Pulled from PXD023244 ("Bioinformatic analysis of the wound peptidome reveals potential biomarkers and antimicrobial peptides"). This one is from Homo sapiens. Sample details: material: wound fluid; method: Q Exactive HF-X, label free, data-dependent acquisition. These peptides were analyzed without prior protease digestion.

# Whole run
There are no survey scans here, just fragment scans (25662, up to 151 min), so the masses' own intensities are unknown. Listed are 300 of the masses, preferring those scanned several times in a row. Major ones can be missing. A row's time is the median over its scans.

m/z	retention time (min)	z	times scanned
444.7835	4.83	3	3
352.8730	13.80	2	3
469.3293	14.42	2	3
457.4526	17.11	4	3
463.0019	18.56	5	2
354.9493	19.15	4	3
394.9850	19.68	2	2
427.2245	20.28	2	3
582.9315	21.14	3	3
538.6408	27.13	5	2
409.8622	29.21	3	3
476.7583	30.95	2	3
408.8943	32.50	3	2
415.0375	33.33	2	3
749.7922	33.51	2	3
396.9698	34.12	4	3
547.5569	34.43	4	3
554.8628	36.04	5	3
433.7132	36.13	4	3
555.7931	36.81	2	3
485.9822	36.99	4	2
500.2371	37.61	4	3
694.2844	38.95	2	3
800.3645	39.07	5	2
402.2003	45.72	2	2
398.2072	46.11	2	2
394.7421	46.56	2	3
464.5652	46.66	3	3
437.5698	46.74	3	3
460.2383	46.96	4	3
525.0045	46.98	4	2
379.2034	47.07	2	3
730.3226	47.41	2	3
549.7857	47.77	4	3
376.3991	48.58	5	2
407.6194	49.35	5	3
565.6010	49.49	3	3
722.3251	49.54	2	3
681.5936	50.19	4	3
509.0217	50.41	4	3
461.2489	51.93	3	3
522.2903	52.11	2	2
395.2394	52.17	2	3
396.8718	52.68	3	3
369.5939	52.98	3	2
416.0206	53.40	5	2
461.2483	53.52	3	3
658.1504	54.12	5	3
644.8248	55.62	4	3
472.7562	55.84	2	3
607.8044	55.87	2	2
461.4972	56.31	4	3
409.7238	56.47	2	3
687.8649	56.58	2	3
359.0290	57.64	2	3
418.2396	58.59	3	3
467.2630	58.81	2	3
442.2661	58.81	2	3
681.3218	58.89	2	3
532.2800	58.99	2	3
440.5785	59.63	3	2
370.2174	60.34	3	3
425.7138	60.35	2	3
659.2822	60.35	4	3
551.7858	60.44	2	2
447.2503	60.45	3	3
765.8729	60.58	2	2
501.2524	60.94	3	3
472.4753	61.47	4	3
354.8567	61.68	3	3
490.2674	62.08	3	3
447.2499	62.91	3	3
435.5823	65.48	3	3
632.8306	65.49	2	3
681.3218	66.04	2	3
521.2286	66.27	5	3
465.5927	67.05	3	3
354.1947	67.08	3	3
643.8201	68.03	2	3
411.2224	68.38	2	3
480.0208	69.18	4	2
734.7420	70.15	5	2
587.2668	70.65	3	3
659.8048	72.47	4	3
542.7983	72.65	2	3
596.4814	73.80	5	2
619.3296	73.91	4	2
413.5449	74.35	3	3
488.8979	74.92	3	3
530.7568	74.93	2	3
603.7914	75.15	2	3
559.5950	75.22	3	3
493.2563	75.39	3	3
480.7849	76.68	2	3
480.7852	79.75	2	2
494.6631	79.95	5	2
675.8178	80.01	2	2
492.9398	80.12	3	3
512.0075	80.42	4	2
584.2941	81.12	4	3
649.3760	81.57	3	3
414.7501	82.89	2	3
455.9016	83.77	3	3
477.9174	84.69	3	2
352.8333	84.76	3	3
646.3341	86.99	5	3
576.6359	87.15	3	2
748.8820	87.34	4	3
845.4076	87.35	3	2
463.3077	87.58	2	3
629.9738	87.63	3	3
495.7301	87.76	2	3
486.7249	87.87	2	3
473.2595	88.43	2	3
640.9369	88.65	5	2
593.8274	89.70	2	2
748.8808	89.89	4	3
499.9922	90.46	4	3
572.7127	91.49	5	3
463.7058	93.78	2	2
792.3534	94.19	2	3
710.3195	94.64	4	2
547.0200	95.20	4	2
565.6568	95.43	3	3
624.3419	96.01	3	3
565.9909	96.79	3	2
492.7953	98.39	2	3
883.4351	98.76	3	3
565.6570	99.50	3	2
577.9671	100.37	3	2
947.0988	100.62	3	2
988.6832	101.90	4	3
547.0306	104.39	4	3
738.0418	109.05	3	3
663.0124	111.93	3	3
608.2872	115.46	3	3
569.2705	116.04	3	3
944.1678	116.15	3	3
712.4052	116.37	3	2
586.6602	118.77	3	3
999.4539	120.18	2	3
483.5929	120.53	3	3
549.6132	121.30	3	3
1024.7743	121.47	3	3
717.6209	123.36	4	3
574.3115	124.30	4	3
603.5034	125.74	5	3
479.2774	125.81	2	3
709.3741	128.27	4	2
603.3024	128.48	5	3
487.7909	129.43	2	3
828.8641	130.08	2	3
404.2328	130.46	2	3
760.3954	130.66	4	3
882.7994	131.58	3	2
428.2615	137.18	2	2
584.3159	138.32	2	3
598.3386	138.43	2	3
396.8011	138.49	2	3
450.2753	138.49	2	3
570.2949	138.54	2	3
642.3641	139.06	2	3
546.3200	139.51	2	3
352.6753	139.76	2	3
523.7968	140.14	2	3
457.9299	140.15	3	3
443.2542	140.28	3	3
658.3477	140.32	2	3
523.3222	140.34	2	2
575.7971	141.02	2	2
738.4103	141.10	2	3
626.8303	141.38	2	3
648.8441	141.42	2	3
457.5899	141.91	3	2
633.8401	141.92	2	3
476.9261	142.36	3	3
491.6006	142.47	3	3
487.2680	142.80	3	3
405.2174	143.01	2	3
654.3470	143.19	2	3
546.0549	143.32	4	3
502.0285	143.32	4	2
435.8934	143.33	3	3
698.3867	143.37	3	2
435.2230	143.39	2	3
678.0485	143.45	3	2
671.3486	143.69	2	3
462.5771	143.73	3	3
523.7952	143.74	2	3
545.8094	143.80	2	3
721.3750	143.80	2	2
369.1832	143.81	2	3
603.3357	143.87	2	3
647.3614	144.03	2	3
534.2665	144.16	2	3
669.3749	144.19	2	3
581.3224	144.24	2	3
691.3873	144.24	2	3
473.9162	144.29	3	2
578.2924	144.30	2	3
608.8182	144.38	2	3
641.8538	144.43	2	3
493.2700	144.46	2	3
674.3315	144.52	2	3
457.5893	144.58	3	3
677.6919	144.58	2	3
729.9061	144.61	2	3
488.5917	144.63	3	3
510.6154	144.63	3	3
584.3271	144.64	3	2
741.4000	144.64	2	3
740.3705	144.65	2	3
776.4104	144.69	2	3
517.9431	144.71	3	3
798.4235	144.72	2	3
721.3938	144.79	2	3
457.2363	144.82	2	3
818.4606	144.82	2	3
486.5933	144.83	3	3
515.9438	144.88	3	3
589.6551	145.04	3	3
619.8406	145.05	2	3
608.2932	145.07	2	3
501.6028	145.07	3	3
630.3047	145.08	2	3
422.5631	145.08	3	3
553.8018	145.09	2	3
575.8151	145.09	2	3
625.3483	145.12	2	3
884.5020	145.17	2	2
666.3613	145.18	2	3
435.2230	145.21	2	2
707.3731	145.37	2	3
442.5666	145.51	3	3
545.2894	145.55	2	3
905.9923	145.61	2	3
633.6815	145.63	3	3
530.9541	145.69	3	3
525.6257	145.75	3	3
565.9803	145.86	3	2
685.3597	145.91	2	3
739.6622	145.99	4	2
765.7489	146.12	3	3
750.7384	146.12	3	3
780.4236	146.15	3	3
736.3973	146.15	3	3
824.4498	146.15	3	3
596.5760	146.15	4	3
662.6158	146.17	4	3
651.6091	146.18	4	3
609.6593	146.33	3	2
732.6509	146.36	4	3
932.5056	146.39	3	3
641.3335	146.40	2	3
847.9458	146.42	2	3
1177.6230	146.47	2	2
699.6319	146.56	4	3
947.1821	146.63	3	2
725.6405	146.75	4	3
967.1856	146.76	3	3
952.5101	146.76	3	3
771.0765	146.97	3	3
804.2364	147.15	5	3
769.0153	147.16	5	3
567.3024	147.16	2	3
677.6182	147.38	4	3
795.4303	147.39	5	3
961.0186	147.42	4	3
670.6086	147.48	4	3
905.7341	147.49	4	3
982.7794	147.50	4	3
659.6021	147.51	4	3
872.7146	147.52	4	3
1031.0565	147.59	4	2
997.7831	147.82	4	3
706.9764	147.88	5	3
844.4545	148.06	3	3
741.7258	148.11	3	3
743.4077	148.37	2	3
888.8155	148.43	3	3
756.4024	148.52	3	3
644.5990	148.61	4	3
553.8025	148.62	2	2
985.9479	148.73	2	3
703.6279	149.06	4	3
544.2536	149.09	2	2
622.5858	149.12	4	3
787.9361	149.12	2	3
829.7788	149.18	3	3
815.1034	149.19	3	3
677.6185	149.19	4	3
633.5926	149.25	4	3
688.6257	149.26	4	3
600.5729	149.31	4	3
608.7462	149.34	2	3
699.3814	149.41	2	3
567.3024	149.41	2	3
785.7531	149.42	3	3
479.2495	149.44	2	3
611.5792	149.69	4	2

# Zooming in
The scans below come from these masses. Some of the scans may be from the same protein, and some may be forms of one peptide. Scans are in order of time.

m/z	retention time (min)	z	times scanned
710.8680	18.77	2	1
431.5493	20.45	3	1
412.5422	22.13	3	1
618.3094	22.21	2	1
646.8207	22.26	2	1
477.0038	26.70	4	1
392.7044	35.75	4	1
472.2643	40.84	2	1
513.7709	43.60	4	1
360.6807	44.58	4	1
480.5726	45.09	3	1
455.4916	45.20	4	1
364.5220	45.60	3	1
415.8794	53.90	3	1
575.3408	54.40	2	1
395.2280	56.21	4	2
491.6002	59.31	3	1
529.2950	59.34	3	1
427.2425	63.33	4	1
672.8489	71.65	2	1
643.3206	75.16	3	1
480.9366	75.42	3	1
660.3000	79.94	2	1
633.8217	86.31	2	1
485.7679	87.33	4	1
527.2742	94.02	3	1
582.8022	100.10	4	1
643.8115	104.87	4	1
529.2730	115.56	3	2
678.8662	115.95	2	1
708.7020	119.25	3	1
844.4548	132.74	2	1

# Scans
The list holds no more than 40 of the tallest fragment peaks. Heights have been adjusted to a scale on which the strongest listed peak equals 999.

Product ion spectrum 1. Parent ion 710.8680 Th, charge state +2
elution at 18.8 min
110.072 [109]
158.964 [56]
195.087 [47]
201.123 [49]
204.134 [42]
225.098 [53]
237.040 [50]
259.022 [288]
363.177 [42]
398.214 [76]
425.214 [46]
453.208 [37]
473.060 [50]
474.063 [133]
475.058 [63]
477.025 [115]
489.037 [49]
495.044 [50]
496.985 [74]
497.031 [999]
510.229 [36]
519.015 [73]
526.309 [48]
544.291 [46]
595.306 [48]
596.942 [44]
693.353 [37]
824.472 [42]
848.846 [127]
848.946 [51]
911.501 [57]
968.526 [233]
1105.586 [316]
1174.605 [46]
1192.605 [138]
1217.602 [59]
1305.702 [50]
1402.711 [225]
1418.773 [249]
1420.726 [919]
Best candidate: DLSHGSAQVKGHGK, probability 99%
Protein: Hemoglobin subunit alpha (HBA1, P69905) (or a close relative)
Assigned peaks:
110.072  immonium H
201.123  a2
204.134  y2
398.214  y4
425.214  a4
453.208  b4
510.229  b5
526.309  y5
544.291  y11-H2O++
824.472  y8
911.501  y9
968.526  y10
1105.586  y11
1174.605  y12-H2O
1217.602  b12
1305.702  y13
1420.726  precursor

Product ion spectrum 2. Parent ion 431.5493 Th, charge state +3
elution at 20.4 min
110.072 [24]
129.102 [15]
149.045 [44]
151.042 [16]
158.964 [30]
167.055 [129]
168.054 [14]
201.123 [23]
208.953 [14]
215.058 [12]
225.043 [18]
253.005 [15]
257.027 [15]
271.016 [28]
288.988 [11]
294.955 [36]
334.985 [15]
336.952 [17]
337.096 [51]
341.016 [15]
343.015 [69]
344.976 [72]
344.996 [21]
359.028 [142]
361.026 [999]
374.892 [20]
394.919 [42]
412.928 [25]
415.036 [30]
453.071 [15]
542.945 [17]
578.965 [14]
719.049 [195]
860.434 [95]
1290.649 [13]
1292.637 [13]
Best candidate: DLSHGSAQVKGHG, probability 60%
Protein: Hemoglobin subunit alpha (HBA1, P69905) (or a close relative), if the peptide is right
Assigned peaks:
110.072  immonium H
201.123  a2
1292.637  precursor

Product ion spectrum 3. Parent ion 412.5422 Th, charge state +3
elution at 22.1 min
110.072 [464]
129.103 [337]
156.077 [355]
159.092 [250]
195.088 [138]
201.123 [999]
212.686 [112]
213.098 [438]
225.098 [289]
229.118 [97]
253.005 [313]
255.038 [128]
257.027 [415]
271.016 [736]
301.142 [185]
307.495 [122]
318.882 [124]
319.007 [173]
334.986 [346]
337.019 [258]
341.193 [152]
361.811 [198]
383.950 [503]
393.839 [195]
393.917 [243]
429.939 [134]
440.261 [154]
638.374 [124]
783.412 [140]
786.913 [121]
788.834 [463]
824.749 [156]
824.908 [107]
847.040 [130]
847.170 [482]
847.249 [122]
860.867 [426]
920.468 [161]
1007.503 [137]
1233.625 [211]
Compared with scan 1, this peptide measures about 185.12 Da lighter. Shifted by that mass: scan 1's y4 to 213.098 (y2 here), y5 to 341.193 (y3 here), y10 to 783.412 (y8 here), y11 to 920.468 (y9 here).
Best candidate: DLSHGSAQVKGH, probability 99%
Protein: Hemoglobin subunit alpha (HBA1, P69905) (or a close relative)
Assigned peaks:
110.072  immonium H
156.077  y1
195.088  y2-H2O
201.123  a2
213.098  y2
229.118  b2
307.495  y9+++
341.193  y3
440.261  y4
783.412  y8
920.468  y9
1007.503  y10

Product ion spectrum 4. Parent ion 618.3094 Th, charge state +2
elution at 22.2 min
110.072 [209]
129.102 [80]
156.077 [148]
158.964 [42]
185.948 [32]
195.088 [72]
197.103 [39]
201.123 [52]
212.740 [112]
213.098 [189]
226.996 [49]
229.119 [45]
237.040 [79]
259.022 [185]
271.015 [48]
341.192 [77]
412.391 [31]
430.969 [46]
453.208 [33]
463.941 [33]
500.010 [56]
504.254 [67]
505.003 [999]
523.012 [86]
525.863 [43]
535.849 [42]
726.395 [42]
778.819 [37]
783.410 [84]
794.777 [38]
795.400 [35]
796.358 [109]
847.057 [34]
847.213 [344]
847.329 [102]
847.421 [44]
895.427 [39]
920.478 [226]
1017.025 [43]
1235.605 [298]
The same neutral mass as scan 3, at another charge and at about the same time. Recurring here: scan 3's b2, y1, y2, y3, y8 and y9.
Best candidate: DLSHGSAQVKGH, probability 99%
Protein: Hemoglobin subunit alpha (HBA1, P69905) (or a close relative)
Assigned peaks:
110.072  immonium H
156.077  y1
195.088  y2-H2O
201.123  a2
213.098  y2
229.119  b2
341.192  y3
453.208  b4
504.254  y10++
726.395  y7
783.410  y8
796.358  b8
895.427  b9
920.478  y9
1235.605  precursor

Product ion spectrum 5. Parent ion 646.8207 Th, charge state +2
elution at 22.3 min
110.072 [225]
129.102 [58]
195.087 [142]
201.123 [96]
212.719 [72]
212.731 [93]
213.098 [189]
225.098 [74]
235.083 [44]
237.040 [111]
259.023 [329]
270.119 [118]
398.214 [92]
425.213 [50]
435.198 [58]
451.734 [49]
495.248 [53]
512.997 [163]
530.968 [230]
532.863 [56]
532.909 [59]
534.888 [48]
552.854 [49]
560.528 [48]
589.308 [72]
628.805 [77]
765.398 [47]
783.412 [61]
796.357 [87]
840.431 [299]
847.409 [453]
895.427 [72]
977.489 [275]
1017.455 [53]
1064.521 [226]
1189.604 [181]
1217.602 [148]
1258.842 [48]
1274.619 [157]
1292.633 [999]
Relative to scan 3, this peptide measures about 57.02 Da heavier. Moved by the same mass: that scan's y1 to 213.098 (y2 here), y2 to 270.119 (y3 here), y3 to 398.214 (y4 here), y8 to 840.431 (y9 here), y9 to 977.489 (y10 here).
Best candidate: DLSHGSAQVKGHG, probability 99%
Protein: Hemoglobin subunit alpha (HBA1, P69905) (or a close relative)
Assigned peaks:
110.072  immonium H
195.087  y2-H2O
201.123  a2
213.098  y2
270.119  y3
398.214  y4
435.198  b4-H2O
589.308  y12++
765.398  y8-H2O
783.412  y8
796.357  b8
840.431  y9
895.427  b9
977.489  y10
1064.521  y11
1189.604  a12
1217.602  b12
1292.633  precursor

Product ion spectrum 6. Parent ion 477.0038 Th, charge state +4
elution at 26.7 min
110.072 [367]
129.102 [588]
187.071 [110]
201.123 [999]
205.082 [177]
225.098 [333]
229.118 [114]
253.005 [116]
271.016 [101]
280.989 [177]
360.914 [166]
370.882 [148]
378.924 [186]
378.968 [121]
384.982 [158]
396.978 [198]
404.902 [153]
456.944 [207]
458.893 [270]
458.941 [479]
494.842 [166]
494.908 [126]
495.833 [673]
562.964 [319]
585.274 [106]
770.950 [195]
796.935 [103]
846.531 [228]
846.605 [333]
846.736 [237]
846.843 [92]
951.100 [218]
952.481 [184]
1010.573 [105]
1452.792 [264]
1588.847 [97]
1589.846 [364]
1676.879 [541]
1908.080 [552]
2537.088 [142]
Relative to scan 1, the neutral mass is about 484.26 Da heavier. Moved by the same mass: scan 1's y5 to 1010.573 (y10 here), y10 to 1452.792 (y15 here), y11 to 1589.846 (y16 here).
Best candidate: DLSHGSAQVKGHGKKVADA, probability 90%
Protein: Hemoglobin subunit alpha (HBA1, P69905) (or a close relative)
Assigned peaks:
110.072  immonium H
187.071  y2-H2O
201.123  a2
205.082  y2
229.118  b2
1010.573  y10
1452.792  y15
1589.846  y16
1676.879  y17

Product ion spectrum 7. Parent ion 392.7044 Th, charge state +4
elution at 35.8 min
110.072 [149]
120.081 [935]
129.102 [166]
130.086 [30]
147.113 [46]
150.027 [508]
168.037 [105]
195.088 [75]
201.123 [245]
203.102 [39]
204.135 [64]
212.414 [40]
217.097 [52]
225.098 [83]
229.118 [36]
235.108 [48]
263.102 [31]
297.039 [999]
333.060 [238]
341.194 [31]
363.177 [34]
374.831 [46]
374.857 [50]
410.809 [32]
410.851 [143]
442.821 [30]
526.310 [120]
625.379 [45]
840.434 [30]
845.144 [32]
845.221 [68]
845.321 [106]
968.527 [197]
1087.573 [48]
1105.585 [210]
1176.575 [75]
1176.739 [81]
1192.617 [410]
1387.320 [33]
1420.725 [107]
Compared with scan 1, this peptide measures about 147.07 Da heavier. Recurring here: scan 1's y2, y5, y10 and y11.
Best candidate: FDLSHGSAQVKGHGK, probability 99%
Protein: Hemoglobin subunit alpha (HBA1, P69905) (or a close relative)
Assigned peaks:
110.072  immonium H
120.081  immonium F
129.102  y1-H2O
130.086  y1-NH3
147.113  y1
195.088  int(HG)
201.123  int(LS)
204.135  y2
225.098  int(SH)
229.118  int(DL)
235.108  a2
263.102  b2
341.194  y3
526.310  y5
625.379  y6
968.527  y10
1087.573  y11-H2O
1105.585  y11
1192.617  y12
1420.725  y14

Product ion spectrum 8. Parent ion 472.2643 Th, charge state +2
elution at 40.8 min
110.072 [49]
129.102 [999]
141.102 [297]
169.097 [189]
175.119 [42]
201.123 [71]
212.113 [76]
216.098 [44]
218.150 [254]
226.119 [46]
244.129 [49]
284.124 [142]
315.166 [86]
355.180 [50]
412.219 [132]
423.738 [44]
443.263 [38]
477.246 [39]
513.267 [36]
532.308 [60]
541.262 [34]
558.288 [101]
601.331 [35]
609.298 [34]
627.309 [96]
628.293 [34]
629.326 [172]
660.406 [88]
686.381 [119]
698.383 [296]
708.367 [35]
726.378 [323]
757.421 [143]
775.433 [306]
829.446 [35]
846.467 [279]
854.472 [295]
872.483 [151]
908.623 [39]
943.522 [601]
Best candidate: PADKTNVKA, probability 99%
Protein: Hemoglobin subunit alpha (HBA1, P69905) (or a close relative)
Assigned peaks:
141.102  a2
169.097  b2
201.123  y2-NH3
216.098  int(TN)
218.150  y2
244.129  int(DK)
284.124  b3
315.166  int(ADK)
355.180  b7-NH3++
412.219  b4
423.738  y8++
443.263  int(KTNV)
513.267  b5
532.308  y5
609.298  b6-H2O
627.309  b6
660.406  y6
698.383  a7
708.367  b7-H2O
726.378  b7
757.421  y7-H2O
775.433  y7
829.446  y8-NH3
846.467  y8
854.472  b8
943.522  precursor

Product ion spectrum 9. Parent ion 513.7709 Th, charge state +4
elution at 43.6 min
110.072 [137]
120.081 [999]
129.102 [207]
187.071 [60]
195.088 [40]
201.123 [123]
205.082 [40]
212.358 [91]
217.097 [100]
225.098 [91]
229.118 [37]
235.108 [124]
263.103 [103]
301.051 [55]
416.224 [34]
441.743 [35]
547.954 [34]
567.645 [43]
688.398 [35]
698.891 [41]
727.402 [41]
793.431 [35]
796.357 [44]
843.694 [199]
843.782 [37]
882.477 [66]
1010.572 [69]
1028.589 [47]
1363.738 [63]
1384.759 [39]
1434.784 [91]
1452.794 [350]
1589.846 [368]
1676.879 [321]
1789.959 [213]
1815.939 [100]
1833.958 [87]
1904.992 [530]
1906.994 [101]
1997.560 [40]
Relative to scan 6, this peptide measures about 147.07 Da heavier. Shared peaks include scan 6's y2, y10, y15, y16 and y17.
Best candidate: FDLSHGSAQVKGHGKKVADA, probability 90%
Protein: Hemoglobin subunit alpha (HBA1, P69905) (or a close relative)
Assigned peaks:
110.072  immonium H
120.081  immonium F
187.071  y2-H2O
195.088  int(HG)
201.123  int(LS)
205.082  y2
225.098  int(SH)
229.118  int(DL)
235.108  a2
263.103  b2
441.743  y9++
688.398  y7
882.477  y9
1010.572  y10
1434.784  y15-H2O
1452.794  y15
1589.846  y16
1676.879  y17
1789.959  y18
1904.992  y19

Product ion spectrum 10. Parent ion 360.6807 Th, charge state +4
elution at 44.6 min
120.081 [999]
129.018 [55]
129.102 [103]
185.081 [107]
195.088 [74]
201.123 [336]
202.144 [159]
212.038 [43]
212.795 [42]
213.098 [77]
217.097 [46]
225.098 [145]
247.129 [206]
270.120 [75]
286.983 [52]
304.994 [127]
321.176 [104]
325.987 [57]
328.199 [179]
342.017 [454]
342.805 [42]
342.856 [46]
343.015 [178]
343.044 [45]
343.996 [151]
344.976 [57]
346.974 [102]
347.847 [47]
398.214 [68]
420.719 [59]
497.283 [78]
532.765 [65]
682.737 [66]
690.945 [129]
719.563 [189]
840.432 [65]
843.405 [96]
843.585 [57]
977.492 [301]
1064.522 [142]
Relative to scan 7, this peptide measures about 128.09 Da lighter. Shifted by that mass: that scan's y3 to 213.098 (y2 here), y5 to 398.214 (y4 here), y6 to 497.283 (y5 here), y10 to 840.432 (y9 here), y11 to 977.492 (y10 here).
Best candidate: FDLSHGSAQVKGHG, probability 99%
Protein: Hemoglobin subunit alpha (HBA1, P69905) (or a close relative)
Assigned peaks:
120.081  immonium F
195.088  y2-H2O
213.098  y2
270.120  y3
398.214  y4
420.719  y9++
497.283  y5
532.765  y11++
840.432  y9
977.492  y10
1064.522  y11

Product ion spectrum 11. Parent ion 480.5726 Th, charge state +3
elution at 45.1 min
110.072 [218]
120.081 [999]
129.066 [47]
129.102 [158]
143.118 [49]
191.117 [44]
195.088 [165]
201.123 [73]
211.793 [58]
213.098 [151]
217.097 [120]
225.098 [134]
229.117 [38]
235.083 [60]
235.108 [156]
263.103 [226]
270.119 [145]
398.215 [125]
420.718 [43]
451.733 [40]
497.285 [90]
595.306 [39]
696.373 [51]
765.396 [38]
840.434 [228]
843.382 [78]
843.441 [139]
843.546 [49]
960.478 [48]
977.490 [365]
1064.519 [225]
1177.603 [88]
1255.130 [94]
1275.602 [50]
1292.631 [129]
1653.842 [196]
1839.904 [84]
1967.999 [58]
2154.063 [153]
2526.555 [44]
Same neutral mass as scan 10, in a different charge state. The peaks in common include scan 10's y2, y3, y4, y5, y9, y9++, y10 and y11.
Best candidate: FDLSHGSAQVKGHG, probability 99%
Protein: Hemoglobin subunit alpha (HBA1, P69905) (or a close relative)
Assigned peaks:
110.072  immonium H
120.081  immonium F
195.088  y2-H2O
201.123  int(LS)
213.098  y2
225.098  int(SH)
229.117  int(DL)
235.108  a2
263.103  b2
270.119  y3
398.215  y4
420.718  y9++
497.285  y5
696.373  y7
765.396  y8-H2O
840.434  y9
977.490  y10
1064.519  y11
1177.603  y12
1275.602  y13-NH3
1292.631  y13

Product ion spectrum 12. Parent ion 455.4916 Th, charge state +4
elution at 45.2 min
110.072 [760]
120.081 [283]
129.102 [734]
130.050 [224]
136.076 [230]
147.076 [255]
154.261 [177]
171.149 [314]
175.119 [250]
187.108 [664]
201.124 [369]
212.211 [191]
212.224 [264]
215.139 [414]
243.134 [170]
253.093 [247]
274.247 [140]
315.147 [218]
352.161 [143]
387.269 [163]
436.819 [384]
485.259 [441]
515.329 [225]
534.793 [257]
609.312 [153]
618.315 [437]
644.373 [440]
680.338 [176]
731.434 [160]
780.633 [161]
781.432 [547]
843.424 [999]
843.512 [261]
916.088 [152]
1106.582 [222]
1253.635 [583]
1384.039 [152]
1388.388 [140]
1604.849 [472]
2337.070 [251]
Best candidate: DVHDGKVVSTHEQVLR, probability 99%
Protein: Keratin, type I cytoskeletal 14 (KRT14, P02533) (or a close relative)
Assigned peaks:
110.072  immonium H
175.119  y1
187.108  a2
352.161  b3
387.269  y3
485.259  y8++
515.329  y4
534.793  y9++
644.373  y5
781.432  y6
1604.849  y14

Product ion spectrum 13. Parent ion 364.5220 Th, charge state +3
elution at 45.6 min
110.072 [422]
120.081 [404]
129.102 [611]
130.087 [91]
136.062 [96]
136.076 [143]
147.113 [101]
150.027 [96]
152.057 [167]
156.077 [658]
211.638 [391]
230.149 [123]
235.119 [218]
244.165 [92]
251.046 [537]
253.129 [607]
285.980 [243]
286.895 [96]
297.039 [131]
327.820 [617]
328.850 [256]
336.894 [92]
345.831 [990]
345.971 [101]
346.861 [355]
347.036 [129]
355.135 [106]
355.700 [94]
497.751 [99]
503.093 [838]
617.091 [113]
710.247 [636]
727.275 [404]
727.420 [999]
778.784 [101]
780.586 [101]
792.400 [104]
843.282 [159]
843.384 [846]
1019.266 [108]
Best candidate: PTTKTYFPH, probability 98%
Protein: Hemoglobin subunit alpha (HBA1, P69905) (or a close relative)
Assigned peaks:
110.072  immonium H
120.081  immonium F
136.076  immonium Y
156.077  y1
235.119  y2-H2O
253.129  y2
497.751  y8++
792.400  y6

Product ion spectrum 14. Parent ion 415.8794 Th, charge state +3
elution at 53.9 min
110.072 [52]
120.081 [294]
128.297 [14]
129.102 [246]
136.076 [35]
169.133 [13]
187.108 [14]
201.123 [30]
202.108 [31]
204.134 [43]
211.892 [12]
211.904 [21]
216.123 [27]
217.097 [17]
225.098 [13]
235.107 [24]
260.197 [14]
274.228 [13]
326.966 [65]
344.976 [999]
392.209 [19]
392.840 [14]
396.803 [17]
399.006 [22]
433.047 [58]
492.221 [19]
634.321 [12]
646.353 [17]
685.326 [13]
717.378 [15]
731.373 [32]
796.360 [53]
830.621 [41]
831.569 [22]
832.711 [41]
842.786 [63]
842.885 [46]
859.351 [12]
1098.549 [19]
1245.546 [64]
Compared with scan 11, the neutral mass is about 194.08 Da lighter. Shifted by that mass: scan 11's y4 to 204.134 (y2 here), y9 to 646.353 (y7 here), y13 to 1098.549 (y11 here).
Best candidate: FDLSHGSAQVKG, probability 90%
Protein: Hemoglobin subunit alpha (HBA1, P69905) (or a close relative)
Assigned peaks:
110.072  immonium H
120.081  immonium F
187.108  y2-NH3
204.134  y2
235.107  a2
392.209  y8++
646.353  y7
1098.549  y11

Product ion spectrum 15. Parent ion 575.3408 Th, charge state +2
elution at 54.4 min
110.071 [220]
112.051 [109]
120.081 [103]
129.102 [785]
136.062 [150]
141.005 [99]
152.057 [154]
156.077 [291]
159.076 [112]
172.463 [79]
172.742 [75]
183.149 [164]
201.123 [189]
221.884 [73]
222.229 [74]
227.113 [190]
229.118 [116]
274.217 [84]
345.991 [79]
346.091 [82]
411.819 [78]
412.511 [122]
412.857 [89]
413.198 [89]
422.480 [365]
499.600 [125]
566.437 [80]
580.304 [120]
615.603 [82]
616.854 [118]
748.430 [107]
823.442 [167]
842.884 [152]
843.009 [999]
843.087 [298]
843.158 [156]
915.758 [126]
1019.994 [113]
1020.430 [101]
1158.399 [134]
Best candidate: KVVAGVANALAH, probability 90%
Protein: Hemoglobin subunit beta (HBB, P68871) (or a close relative)
Assigned peaks:
110.071  immonium H
156.077  y1
227.113  y2
823.442  y9

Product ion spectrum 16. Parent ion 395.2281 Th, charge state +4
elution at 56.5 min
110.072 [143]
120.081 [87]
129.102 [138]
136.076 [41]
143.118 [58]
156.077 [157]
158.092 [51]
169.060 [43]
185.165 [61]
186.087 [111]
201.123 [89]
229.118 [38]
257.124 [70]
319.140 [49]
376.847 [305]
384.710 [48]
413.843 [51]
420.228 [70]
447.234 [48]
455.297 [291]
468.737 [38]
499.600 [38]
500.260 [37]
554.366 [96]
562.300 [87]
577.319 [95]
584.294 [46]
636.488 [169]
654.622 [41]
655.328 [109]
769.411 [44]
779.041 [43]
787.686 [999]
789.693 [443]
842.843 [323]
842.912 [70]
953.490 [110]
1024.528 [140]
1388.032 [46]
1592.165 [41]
Best candidate: KVVAGVANALAHKYH, probability 99%
Protein: Hemoglobin subunit beta (HBB, P68871) (or a close relative)
Assigned peaks:
110.072  immonium H
136.076  immonium Y
156.077  y1
257.124  int(ANA)
319.140  y2
384.710  y6++
420.228  y7++
447.234  y3
455.297  b5
468.737  y8-NH3++
500.260  int(AHKY)
554.366  b6
562.300  y10++
584.294  y4
655.328  y5
953.490  y8
1024.528  y9

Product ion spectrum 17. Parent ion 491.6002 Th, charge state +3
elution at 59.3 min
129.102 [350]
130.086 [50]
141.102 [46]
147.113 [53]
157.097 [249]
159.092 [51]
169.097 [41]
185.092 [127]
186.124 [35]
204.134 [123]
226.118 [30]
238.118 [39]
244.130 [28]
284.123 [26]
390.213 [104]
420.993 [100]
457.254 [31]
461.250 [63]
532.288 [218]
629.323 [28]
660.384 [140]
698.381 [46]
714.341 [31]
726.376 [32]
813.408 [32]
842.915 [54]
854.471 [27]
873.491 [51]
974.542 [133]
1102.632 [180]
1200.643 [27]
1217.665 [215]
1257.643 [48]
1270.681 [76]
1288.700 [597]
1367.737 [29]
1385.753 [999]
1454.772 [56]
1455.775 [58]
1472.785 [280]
Best candidate: SPADKTNVKAAWGK, probability 99%
Protein: Hemoglobin subunit alpha (HBA1, P69905) (or a close relative)
Assigned peaks:
129.102  y1-H2O
130.086  y1-NH3
141.102  int(PA-CO)
147.113  y1
157.097  a2
159.092  immonium W
169.097  int(PA)
185.092  b2
186.124  y2-H2O
204.134  y2
238.118  b3-H2O
244.130  int(DK)
284.123  int(PAD)
390.213  y3
457.254  int(KAAW)
461.250  y4
532.288  y5
660.384  y6
714.341  b7
813.408  b8
873.491  y8
974.542  y9
1102.632  y10
1200.643  y11-NH3
1217.665  y11
1270.681  y12-H2O
1288.700  y12
1367.737  y13-H2O
1385.753  y13
1472.785  precursor

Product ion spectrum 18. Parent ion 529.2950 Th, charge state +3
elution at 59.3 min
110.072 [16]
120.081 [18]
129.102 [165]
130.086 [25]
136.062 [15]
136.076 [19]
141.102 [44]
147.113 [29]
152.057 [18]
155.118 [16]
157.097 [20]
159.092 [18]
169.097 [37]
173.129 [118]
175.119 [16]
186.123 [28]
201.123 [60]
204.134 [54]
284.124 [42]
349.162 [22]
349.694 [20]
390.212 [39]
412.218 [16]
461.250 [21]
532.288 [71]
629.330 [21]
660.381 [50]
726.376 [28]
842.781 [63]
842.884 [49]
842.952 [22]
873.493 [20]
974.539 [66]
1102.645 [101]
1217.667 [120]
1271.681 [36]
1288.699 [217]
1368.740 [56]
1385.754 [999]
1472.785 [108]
Compared with scan 17, the neutral mass is about 113.08 Da heavier. The peaks in common include that scan's y5, y6, y8, y9, y10, y11, y12 and y13.
Best candidate: LSPADKTNVKAAWGK, probability 99%
Protein: Hemoglobin subunit alpha (HBA1, P69905) (or a close relative)
Assigned peaks:
129.102  y1-H2O
130.086  y1-NH3
141.102  int(PA-CO)
147.113  y1
159.092  immonium W
169.097  int(PA)
173.129  a2
186.123  y2-H2O
201.123  b2
204.134  y2
284.124  int(PAD)
390.212  y3
412.218  int(PADK)
461.250  y4
532.288  y5
660.381  y6
873.493  y8
974.539  y9
1102.645  y10
1217.667  y11
1271.681  y12-NH3
1288.699  y12
1385.754  y13
1472.785  y14

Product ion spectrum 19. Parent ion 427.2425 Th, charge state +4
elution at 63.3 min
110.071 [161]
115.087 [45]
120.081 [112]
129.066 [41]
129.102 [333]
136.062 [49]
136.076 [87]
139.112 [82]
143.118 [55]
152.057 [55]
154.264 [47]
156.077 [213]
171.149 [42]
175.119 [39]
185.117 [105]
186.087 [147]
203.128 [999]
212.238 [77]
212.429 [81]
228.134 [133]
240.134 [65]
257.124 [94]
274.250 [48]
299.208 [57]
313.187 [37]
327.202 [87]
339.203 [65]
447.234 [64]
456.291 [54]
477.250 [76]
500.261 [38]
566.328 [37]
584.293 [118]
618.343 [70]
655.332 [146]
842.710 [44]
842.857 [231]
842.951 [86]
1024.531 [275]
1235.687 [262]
Relative to scan 16, the neutral mass is about 128.06 Da heavier. The peaks in common include scan 16's y1, y3, y4, y5 and y9.
Best candidate: QKVVAGVANALAHKYH, probability 90%
Protein: Hemoglobin subunit beta (HBB, P68871) (or a close relative)
Assigned peaks:
110.071  immonium H
136.076  immonium Y
156.077  y1
228.134  int(VAG)
240.134  b2-NH3
257.124  int(ANA)
327.202  int(VVAG)
339.203  b3-NH3
447.234  y3
477.250  y8++
500.261  int(AHKY)
566.328  b6-NH3
584.293  y4
655.332  y5
1024.531  y9

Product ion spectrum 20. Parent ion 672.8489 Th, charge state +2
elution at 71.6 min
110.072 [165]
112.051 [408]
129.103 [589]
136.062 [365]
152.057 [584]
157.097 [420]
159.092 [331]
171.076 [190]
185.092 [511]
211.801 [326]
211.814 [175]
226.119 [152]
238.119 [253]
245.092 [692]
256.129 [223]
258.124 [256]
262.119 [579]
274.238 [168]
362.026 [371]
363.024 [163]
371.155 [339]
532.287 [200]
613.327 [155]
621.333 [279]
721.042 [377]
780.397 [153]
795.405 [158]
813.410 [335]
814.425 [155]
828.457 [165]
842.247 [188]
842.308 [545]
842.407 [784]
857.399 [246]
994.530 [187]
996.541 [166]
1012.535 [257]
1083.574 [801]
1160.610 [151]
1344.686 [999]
Compared with scan 17, this peptide measures about 128.10 Da lighter. Shared peaks include scan 17's b2 and b8. Shifted by that mass: scan 17's y3 to 262.119 (y2 here), y6 to 532.287 (y5 here), y12 to 1160.610 (y11 here).
Best candidate: SPADKTNVKAAWG, probability 99%
Protein: Hemoglobin subunit alpha (HBA1, P69905) (or a close relative)
Assigned peaks:
157.097  a2
159.092  immonium W
185.092  b2
238.119  b3-H2O
256.129  b3
262.119  y2
371.155  b4
532.287  y5
795.405  b8-H2O
813.410  b8
994.530  b10-H2O
1012.535  b10
1083.574  b11
1160.610  y11
1344.686  precursor

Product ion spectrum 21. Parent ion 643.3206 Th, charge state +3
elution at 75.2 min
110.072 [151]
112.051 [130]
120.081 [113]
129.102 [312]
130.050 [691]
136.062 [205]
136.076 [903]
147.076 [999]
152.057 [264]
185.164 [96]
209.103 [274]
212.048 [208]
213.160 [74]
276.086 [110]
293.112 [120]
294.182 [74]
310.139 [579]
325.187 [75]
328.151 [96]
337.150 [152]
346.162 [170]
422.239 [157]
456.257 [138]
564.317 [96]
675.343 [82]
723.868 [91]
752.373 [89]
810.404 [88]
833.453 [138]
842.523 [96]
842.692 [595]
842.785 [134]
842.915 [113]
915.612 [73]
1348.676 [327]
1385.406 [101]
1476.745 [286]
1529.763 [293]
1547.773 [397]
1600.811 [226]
Best candidate: AHHFGKEFTPPVQAAYQ, probability 90%
Protein: Hemoglobin subunit beta (HBB, P68871) (or a close relative)
Assigned peaks:
110.072  immonium H
120.081  immonium F
130.050  y1-NH3
136.076  immonium Y
147.076  y1
209.103  b2
293.112  y2-NH3
294.182  int(PPV)
310.139  y2
325.187  int(PVQ)
328.151  b3-H2O
346.162  b3
422.239  int(PPVQ)
564.317  int(PPVQAA)
1348.676  b12
1476.745  b13
1529.763  b14-H2O
1547.773  b14
1600.811  b15-H2O

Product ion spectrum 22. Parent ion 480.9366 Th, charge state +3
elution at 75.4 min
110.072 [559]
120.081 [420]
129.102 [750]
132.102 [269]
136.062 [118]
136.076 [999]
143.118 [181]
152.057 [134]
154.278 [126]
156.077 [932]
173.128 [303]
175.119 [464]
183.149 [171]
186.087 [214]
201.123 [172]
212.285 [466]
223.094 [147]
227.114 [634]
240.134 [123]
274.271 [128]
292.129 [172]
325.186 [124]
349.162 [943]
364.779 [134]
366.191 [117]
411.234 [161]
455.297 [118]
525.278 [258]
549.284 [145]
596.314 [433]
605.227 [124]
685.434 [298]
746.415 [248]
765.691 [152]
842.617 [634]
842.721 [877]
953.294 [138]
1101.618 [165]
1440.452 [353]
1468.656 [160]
Best candidate: YQKVVAGVANALAH, probability 99%
Protein: Hemoglobin subunit beta (HBB, P68871) (or a close relative)
Assigned peaks:
110.072  immonium H
136.076  immonium Y
156.077  y1
227.114  y2
292.129  b2
411.234  y4
455.297  int(QKVV)
525.278  y5
596.314  y6
746.415  b7

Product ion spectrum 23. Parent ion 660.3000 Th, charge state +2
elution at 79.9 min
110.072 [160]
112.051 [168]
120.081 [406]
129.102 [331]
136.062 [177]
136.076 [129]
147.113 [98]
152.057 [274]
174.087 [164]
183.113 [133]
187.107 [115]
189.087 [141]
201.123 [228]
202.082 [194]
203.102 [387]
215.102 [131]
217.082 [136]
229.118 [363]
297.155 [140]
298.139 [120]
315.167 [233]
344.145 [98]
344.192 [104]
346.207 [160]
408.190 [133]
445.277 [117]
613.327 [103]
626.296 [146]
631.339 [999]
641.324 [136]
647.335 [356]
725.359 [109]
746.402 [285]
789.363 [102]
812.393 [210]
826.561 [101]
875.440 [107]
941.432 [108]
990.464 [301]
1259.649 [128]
Best candidate: NSLESYAFNM[+15.9949]K, probability 95%
Protein: Heat shock cognate 71 kDa protein (HSPA8, P11142)
Assigned peaks:
120.081  immonium F
129.102  y1-H2O
136.076  immonium Y
147.113  y1
174.087  a2
202.082  b2
297.155  b3-H2O
298.139  b3-NH3
315.167  b3
344.192  y3-CH4SO
408.190  y3
626.296  y5
725.359  y6-CH4SO
789.363  y6
812.393  y7-CH4SO
941.432  y8-CH4SO

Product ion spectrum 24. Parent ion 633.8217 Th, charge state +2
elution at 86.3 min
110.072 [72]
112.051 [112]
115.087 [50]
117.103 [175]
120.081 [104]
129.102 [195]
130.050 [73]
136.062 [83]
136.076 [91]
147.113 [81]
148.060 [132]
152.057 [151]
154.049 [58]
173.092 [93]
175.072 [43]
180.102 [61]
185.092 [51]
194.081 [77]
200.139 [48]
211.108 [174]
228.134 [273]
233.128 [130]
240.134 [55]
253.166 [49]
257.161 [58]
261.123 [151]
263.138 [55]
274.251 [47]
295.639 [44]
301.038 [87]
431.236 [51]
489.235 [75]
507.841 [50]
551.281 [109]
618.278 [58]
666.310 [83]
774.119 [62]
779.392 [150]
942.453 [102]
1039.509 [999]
Best candidate: VQPYLDEFQK, probability 99%
Protein: Apolipoprotein A-I (APOA1, P15497, Bos taurus), a common contaminant
Assigned peaks:
120.081  immonium F
129.102  y1-H2O
136.076  immonium Y
147.113  y1
200.139  a2
211.108  b2-NH3
228.134  b2
233.128  int(PY-CO)
257.161  y2-H2O
261.123  int(PY)
489.235  int(PYLD)
551.281  y4
618.278  int(PYLDE)
666.310  y5
779.392  y6
942.453  y7
1039.509  y8

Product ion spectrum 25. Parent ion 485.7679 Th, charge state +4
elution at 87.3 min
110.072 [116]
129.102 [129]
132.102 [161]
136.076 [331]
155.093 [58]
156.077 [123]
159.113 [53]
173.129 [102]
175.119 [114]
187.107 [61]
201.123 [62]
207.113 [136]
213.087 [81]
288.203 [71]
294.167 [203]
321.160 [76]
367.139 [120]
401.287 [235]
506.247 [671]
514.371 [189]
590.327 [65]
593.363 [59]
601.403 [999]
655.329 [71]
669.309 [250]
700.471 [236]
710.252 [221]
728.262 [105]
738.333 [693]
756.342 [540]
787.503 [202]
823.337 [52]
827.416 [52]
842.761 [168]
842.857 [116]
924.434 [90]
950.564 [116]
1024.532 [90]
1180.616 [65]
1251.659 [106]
Compared with scan 19, this peptide measures about 234.10 Da heavier. The peaks in common include that scan's y1, y5 and y9.
Best candidate: AYQKVVAGVANALAHKYH, probability 90%
Protein: Hemoglobin subunit beta (HBB, P68871) (or a close relative)
Assigned peaks:
110.072  immonium H
136.076  immonium Y
156.077  y1
207.113  a2
590.327  b5
655.329  y5
1024.532  y9
1180.616  y11
1251.659  y12

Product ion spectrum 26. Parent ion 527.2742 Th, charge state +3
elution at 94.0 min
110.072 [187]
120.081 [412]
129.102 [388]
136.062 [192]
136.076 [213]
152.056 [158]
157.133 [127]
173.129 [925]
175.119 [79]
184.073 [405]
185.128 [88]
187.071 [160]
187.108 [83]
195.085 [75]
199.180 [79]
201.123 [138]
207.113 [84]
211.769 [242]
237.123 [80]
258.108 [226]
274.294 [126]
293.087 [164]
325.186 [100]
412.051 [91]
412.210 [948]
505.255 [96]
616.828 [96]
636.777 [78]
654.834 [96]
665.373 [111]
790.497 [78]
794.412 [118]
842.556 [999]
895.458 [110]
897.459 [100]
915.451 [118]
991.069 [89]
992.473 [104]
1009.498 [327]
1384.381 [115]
Best candidate: SLADAINTEFKNTR, probability 99%
Protein: Vimentin (VIM, P08670)
Assigned peaks:
120.081  immonium F
173.129  a2
175.119  y1
201.123  b2
258.108  int(ADA)
505.255  y8++
654.834  y11++
665.373  y5
794.412  y6
895.458  y7
915.451  b9
992.473  y8-NH3
1009.498  y8

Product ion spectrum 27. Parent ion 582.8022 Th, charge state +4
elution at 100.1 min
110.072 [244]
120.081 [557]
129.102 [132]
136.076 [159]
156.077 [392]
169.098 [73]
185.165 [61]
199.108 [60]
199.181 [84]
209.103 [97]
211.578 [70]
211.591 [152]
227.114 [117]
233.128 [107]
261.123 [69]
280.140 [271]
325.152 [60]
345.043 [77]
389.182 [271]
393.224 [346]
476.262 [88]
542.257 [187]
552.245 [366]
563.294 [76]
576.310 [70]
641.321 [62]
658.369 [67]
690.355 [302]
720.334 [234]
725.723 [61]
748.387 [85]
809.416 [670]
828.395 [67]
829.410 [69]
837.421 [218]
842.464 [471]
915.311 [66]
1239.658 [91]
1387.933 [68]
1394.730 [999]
Best candidate: PYQYPALTPEQKKELSDIAH, probability 99%
Protein: Fructose-bisphosphate aldolase A (ALDOA, P04075)
Assigned peaks:
110.072  immonium H
136.076  immonium Y
156.077  y1
169.098  int(PA)
199.108  int(TP)
209.103  y2-H2O
227.114  y2
233.128  a2
261.123  b2
389.182  b3
542.257  y5
552.245  b4
576.310  y10-NH3++
720.334  b6
748.387  y13++
1394.730  y12
Apparently also in the isolation window: AAHLPAEFTPAVHASLD, charge 3, m/z 582.97; its peaks: b3 280.140, b4 393.224, y6 641.321, b7 690.355, y8 809.416, b8 837.421

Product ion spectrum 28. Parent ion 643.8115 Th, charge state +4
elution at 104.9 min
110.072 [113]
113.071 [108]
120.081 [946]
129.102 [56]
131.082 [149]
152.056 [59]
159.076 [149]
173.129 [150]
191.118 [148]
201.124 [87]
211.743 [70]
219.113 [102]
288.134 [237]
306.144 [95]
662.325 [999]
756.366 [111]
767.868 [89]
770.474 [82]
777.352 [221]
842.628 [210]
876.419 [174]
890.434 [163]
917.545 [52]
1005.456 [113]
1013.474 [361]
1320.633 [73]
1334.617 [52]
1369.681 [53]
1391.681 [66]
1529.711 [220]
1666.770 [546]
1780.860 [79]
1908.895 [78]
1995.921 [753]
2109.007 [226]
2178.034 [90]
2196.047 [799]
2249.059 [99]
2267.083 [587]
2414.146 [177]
Best candidate: GTFSQLSELHCDKLHVDPENFR, probability 90%
Protein: Hemoglobin subunit delta (HBD, P02042) (or a close relative)
Assigned peaks:
110.072  immonium H
120.081  immonium F
131.082  a2
159.076  b2
173.129  int(LS-CO)
201.124  int(LS)
288.134  b3-H2O
306.144  b3
662.325  y5
756.366  y19+++
777.352  y6
876.419  y7
1013.474  y8
1369.681  y11
2249.059  y19-H2O
2267.083  y19
2414.146  y20

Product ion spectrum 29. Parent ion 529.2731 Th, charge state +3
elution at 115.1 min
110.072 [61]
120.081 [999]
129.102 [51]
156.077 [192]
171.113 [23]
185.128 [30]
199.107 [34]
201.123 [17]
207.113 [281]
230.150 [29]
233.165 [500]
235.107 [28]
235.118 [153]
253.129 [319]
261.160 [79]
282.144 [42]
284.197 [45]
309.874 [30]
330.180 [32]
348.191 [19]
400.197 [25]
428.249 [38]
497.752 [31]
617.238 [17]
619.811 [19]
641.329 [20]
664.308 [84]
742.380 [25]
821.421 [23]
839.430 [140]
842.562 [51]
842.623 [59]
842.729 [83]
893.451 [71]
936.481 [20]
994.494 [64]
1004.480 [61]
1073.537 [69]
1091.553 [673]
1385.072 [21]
Compared with scan 13, the neutral mass is about 494.25 Da heavier. Recurring here: that scan's y1, y2 and y8++.
Best candidate: FLSFPTTKTYFPH, probability 99%
Protein: Hemoglobin subunit alpha (HBA1, P69905) (or a close relative)
Assigned peaks:
110.072  immonium H
120.081  immonium F
156.077  y1
171.113  int(PT-CO)
199.107  int(PT)
201.123  int(LS)
207.113  int(SF-CO)
230.150  int(TK)
233.165  a2
235.107  int(SF)
235.118  y2-H2O
253.129  y2
261.160  b2
330.180  b3-H2O
348.191  b3
400.197  y3
428.249  int(PTTK)
497.752  y8++
619.811  y10++
664.308  y5
893.451  y7
994.494  y8
1073.537  y9-H2O
1091.553  y9

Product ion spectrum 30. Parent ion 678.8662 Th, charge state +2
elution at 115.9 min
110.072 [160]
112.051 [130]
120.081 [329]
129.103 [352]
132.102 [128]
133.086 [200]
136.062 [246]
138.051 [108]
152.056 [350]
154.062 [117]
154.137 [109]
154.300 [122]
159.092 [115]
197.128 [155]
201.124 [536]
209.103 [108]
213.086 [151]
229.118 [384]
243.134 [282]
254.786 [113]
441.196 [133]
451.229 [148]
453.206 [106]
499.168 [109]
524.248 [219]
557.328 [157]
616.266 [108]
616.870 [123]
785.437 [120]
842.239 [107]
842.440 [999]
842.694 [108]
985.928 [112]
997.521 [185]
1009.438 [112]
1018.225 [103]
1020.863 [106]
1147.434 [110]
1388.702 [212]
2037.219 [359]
Best candidate: unknown

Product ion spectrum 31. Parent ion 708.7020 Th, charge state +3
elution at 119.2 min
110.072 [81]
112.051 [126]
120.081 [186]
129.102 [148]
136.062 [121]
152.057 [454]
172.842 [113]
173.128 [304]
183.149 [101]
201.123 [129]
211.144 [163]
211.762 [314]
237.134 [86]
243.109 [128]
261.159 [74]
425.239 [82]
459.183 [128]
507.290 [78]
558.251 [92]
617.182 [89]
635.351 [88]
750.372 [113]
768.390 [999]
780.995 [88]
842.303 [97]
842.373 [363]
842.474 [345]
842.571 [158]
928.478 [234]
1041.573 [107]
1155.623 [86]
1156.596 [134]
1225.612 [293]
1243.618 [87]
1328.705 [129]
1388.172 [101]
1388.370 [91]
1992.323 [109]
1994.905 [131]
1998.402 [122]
Best candidate: SLNLRETNLDSLPLVDTHS, probability 99%
Protein: Vimentin (VIM, P08670)
Assigned peaks:
110.072  immonium H
173.128  a2
183.149  int(LP-CO)
201.123  b2
211.144  int(LP)
243.109  y2
425.239  int(PLVD)
459.183  y4
558.251  y5
750.372  y7-H2O
768.390  y7
928.478  b8
1041.573  b9
1156.596  b10
1225.612  b11-H2O
1243.618  b11

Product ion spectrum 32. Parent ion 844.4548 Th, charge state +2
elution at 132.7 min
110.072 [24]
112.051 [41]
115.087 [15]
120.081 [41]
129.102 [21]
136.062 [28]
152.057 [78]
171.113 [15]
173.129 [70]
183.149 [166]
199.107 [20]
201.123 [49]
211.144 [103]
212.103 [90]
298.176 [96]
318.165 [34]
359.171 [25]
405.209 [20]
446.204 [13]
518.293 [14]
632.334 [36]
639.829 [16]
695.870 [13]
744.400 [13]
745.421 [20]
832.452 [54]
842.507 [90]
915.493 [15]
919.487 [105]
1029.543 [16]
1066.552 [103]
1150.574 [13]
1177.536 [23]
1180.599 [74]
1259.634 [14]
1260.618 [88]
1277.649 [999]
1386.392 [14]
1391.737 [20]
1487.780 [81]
Best candidate: SLPLPNFSSLNLRET, probability 99%
Protein: Vimentin (VIM, P08670)
Assigned peaks:
120.081  immonium F
173.129  a2
183.149  int(LP-CO)
201.123  b2
211.144  int(LP)
212.103  int(PN)
298.176  b3
359.171  int(PNF)
405.209  y3
446.204  int(PNFS)
518.293  y4
632.334  y5
695.870  y12++
744.400  y13++
745.421  y6
832.452  y7
919.487  y8
1066.552  y9
1180.599  y10
1259.634  y11-H2O
1260.618  y11-NH3
1277.649  y11
1487.780  y13

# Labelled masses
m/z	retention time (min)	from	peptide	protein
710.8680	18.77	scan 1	DLSHGSAQVKGHGK	HBA1 (or a close relative)
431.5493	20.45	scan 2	DLSHGSAQVKGHG (uncertain)	HBA1 (or a close relative), if the peptide is right
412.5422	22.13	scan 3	DLSHGSAQVKGH	HBA1 (or a close relative)
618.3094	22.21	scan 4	DLSHGSAQVKGH	HBA1 (or a close relative)
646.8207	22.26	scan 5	DLSHGSAQVKGHG	HBA1 (or a close relative)
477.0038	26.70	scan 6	DLSHGSAQVKGHGKKVADA	HBA1 (or a close relative)
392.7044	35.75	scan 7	FDLSHGSAQVKGHGK	HBA1 (or a close relative)
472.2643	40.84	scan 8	PADKTNVKA	HBA1 (or a close relative)
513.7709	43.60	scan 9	FDLSHGSAQVKGHGKKVADA	HBA1 (or a close relative)
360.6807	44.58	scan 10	FDLSHGSAQVKGHG	HBA1 (or a close relative)
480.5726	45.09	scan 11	FDLSHGSAQVKGHG	HBA1 (or a close relative)
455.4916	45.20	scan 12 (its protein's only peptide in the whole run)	DVHDGKVVSTHEQVLR	KRT14 (or a close relative) (rests on one peptide)
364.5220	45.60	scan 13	PTTKTYFPH	HBA1 (or a close relative)
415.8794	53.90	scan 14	FDLSHGSAQVKG	HBA1 (or a close relative)
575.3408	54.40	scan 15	KVVAGVANALAH	HBB (or a close relative)
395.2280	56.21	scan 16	KVVAGVANALAHKYH	HBB (or a close relative)
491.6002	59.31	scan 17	SPADKTNVKAAWGK	HBA1 (or a close relative)
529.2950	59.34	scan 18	LSPADKTNVKAAWGK	HBA1 (or a close relative)
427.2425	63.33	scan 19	QKVVAGVANALAHKYH	HBB (or a close relative)
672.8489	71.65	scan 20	SPADKTNVKAAWG	HBA1 (or a close relative)
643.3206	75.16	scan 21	AHHFGKEFTPPVQAAYQ	HBB (or a close relative)
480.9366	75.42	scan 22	YQKVVAGVANALAH	HBB (or a close relative)
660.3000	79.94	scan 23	NSLESYAFNM[+15.9949]K	HSPA8
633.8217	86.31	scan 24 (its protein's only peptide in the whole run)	VQPYLDEFQK	APOA1 of Bos taurus, a contaminant (rests on one peptide)
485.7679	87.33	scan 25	AYQKVVAGVANALAHKYH	HBB (or a close relative)
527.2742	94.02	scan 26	SLADAINTEFKNTR	VIM
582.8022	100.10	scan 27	PYQYPALTPEQKKELSDIAH	ALDOA
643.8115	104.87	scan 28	GTFSQLSELHCDKLHVDPENFR	HBD (or a close relative)
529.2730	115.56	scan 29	FLSFPTTKTYFPH	HBA1 (or a close relative)
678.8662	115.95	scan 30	not assigned	-
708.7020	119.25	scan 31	SLNLRETNLDSLPLVDTHS	VIM
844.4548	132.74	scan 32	SLPLPNFSSLNLRET	VIM

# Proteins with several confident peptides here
- Scans 1, 3, 4, 5, 6, 7, 8, 9, 10, 11, 13, 14, 17, 18, 20 and 29: 14 peptides of Hemoglobin subunit alpha (HBA1, P69905). These scans cover residues 3-17 and 34-66 of its 142 residues. Scan 2 may belong here too.
- Scans 15, 16, 19, 21, 22 and 25: 6 peptides of Hemoglobin subunit beta (HBB, P68871). These scans cover residues 116-147 of its 147 residues. 5 of the peptides could also come from a close relative.
- Scans 26, 31 and 32: 3 peptides of Vimentin (VIM, P08670). These scans cover residues 87-100 and 412-438 of its 466 residues.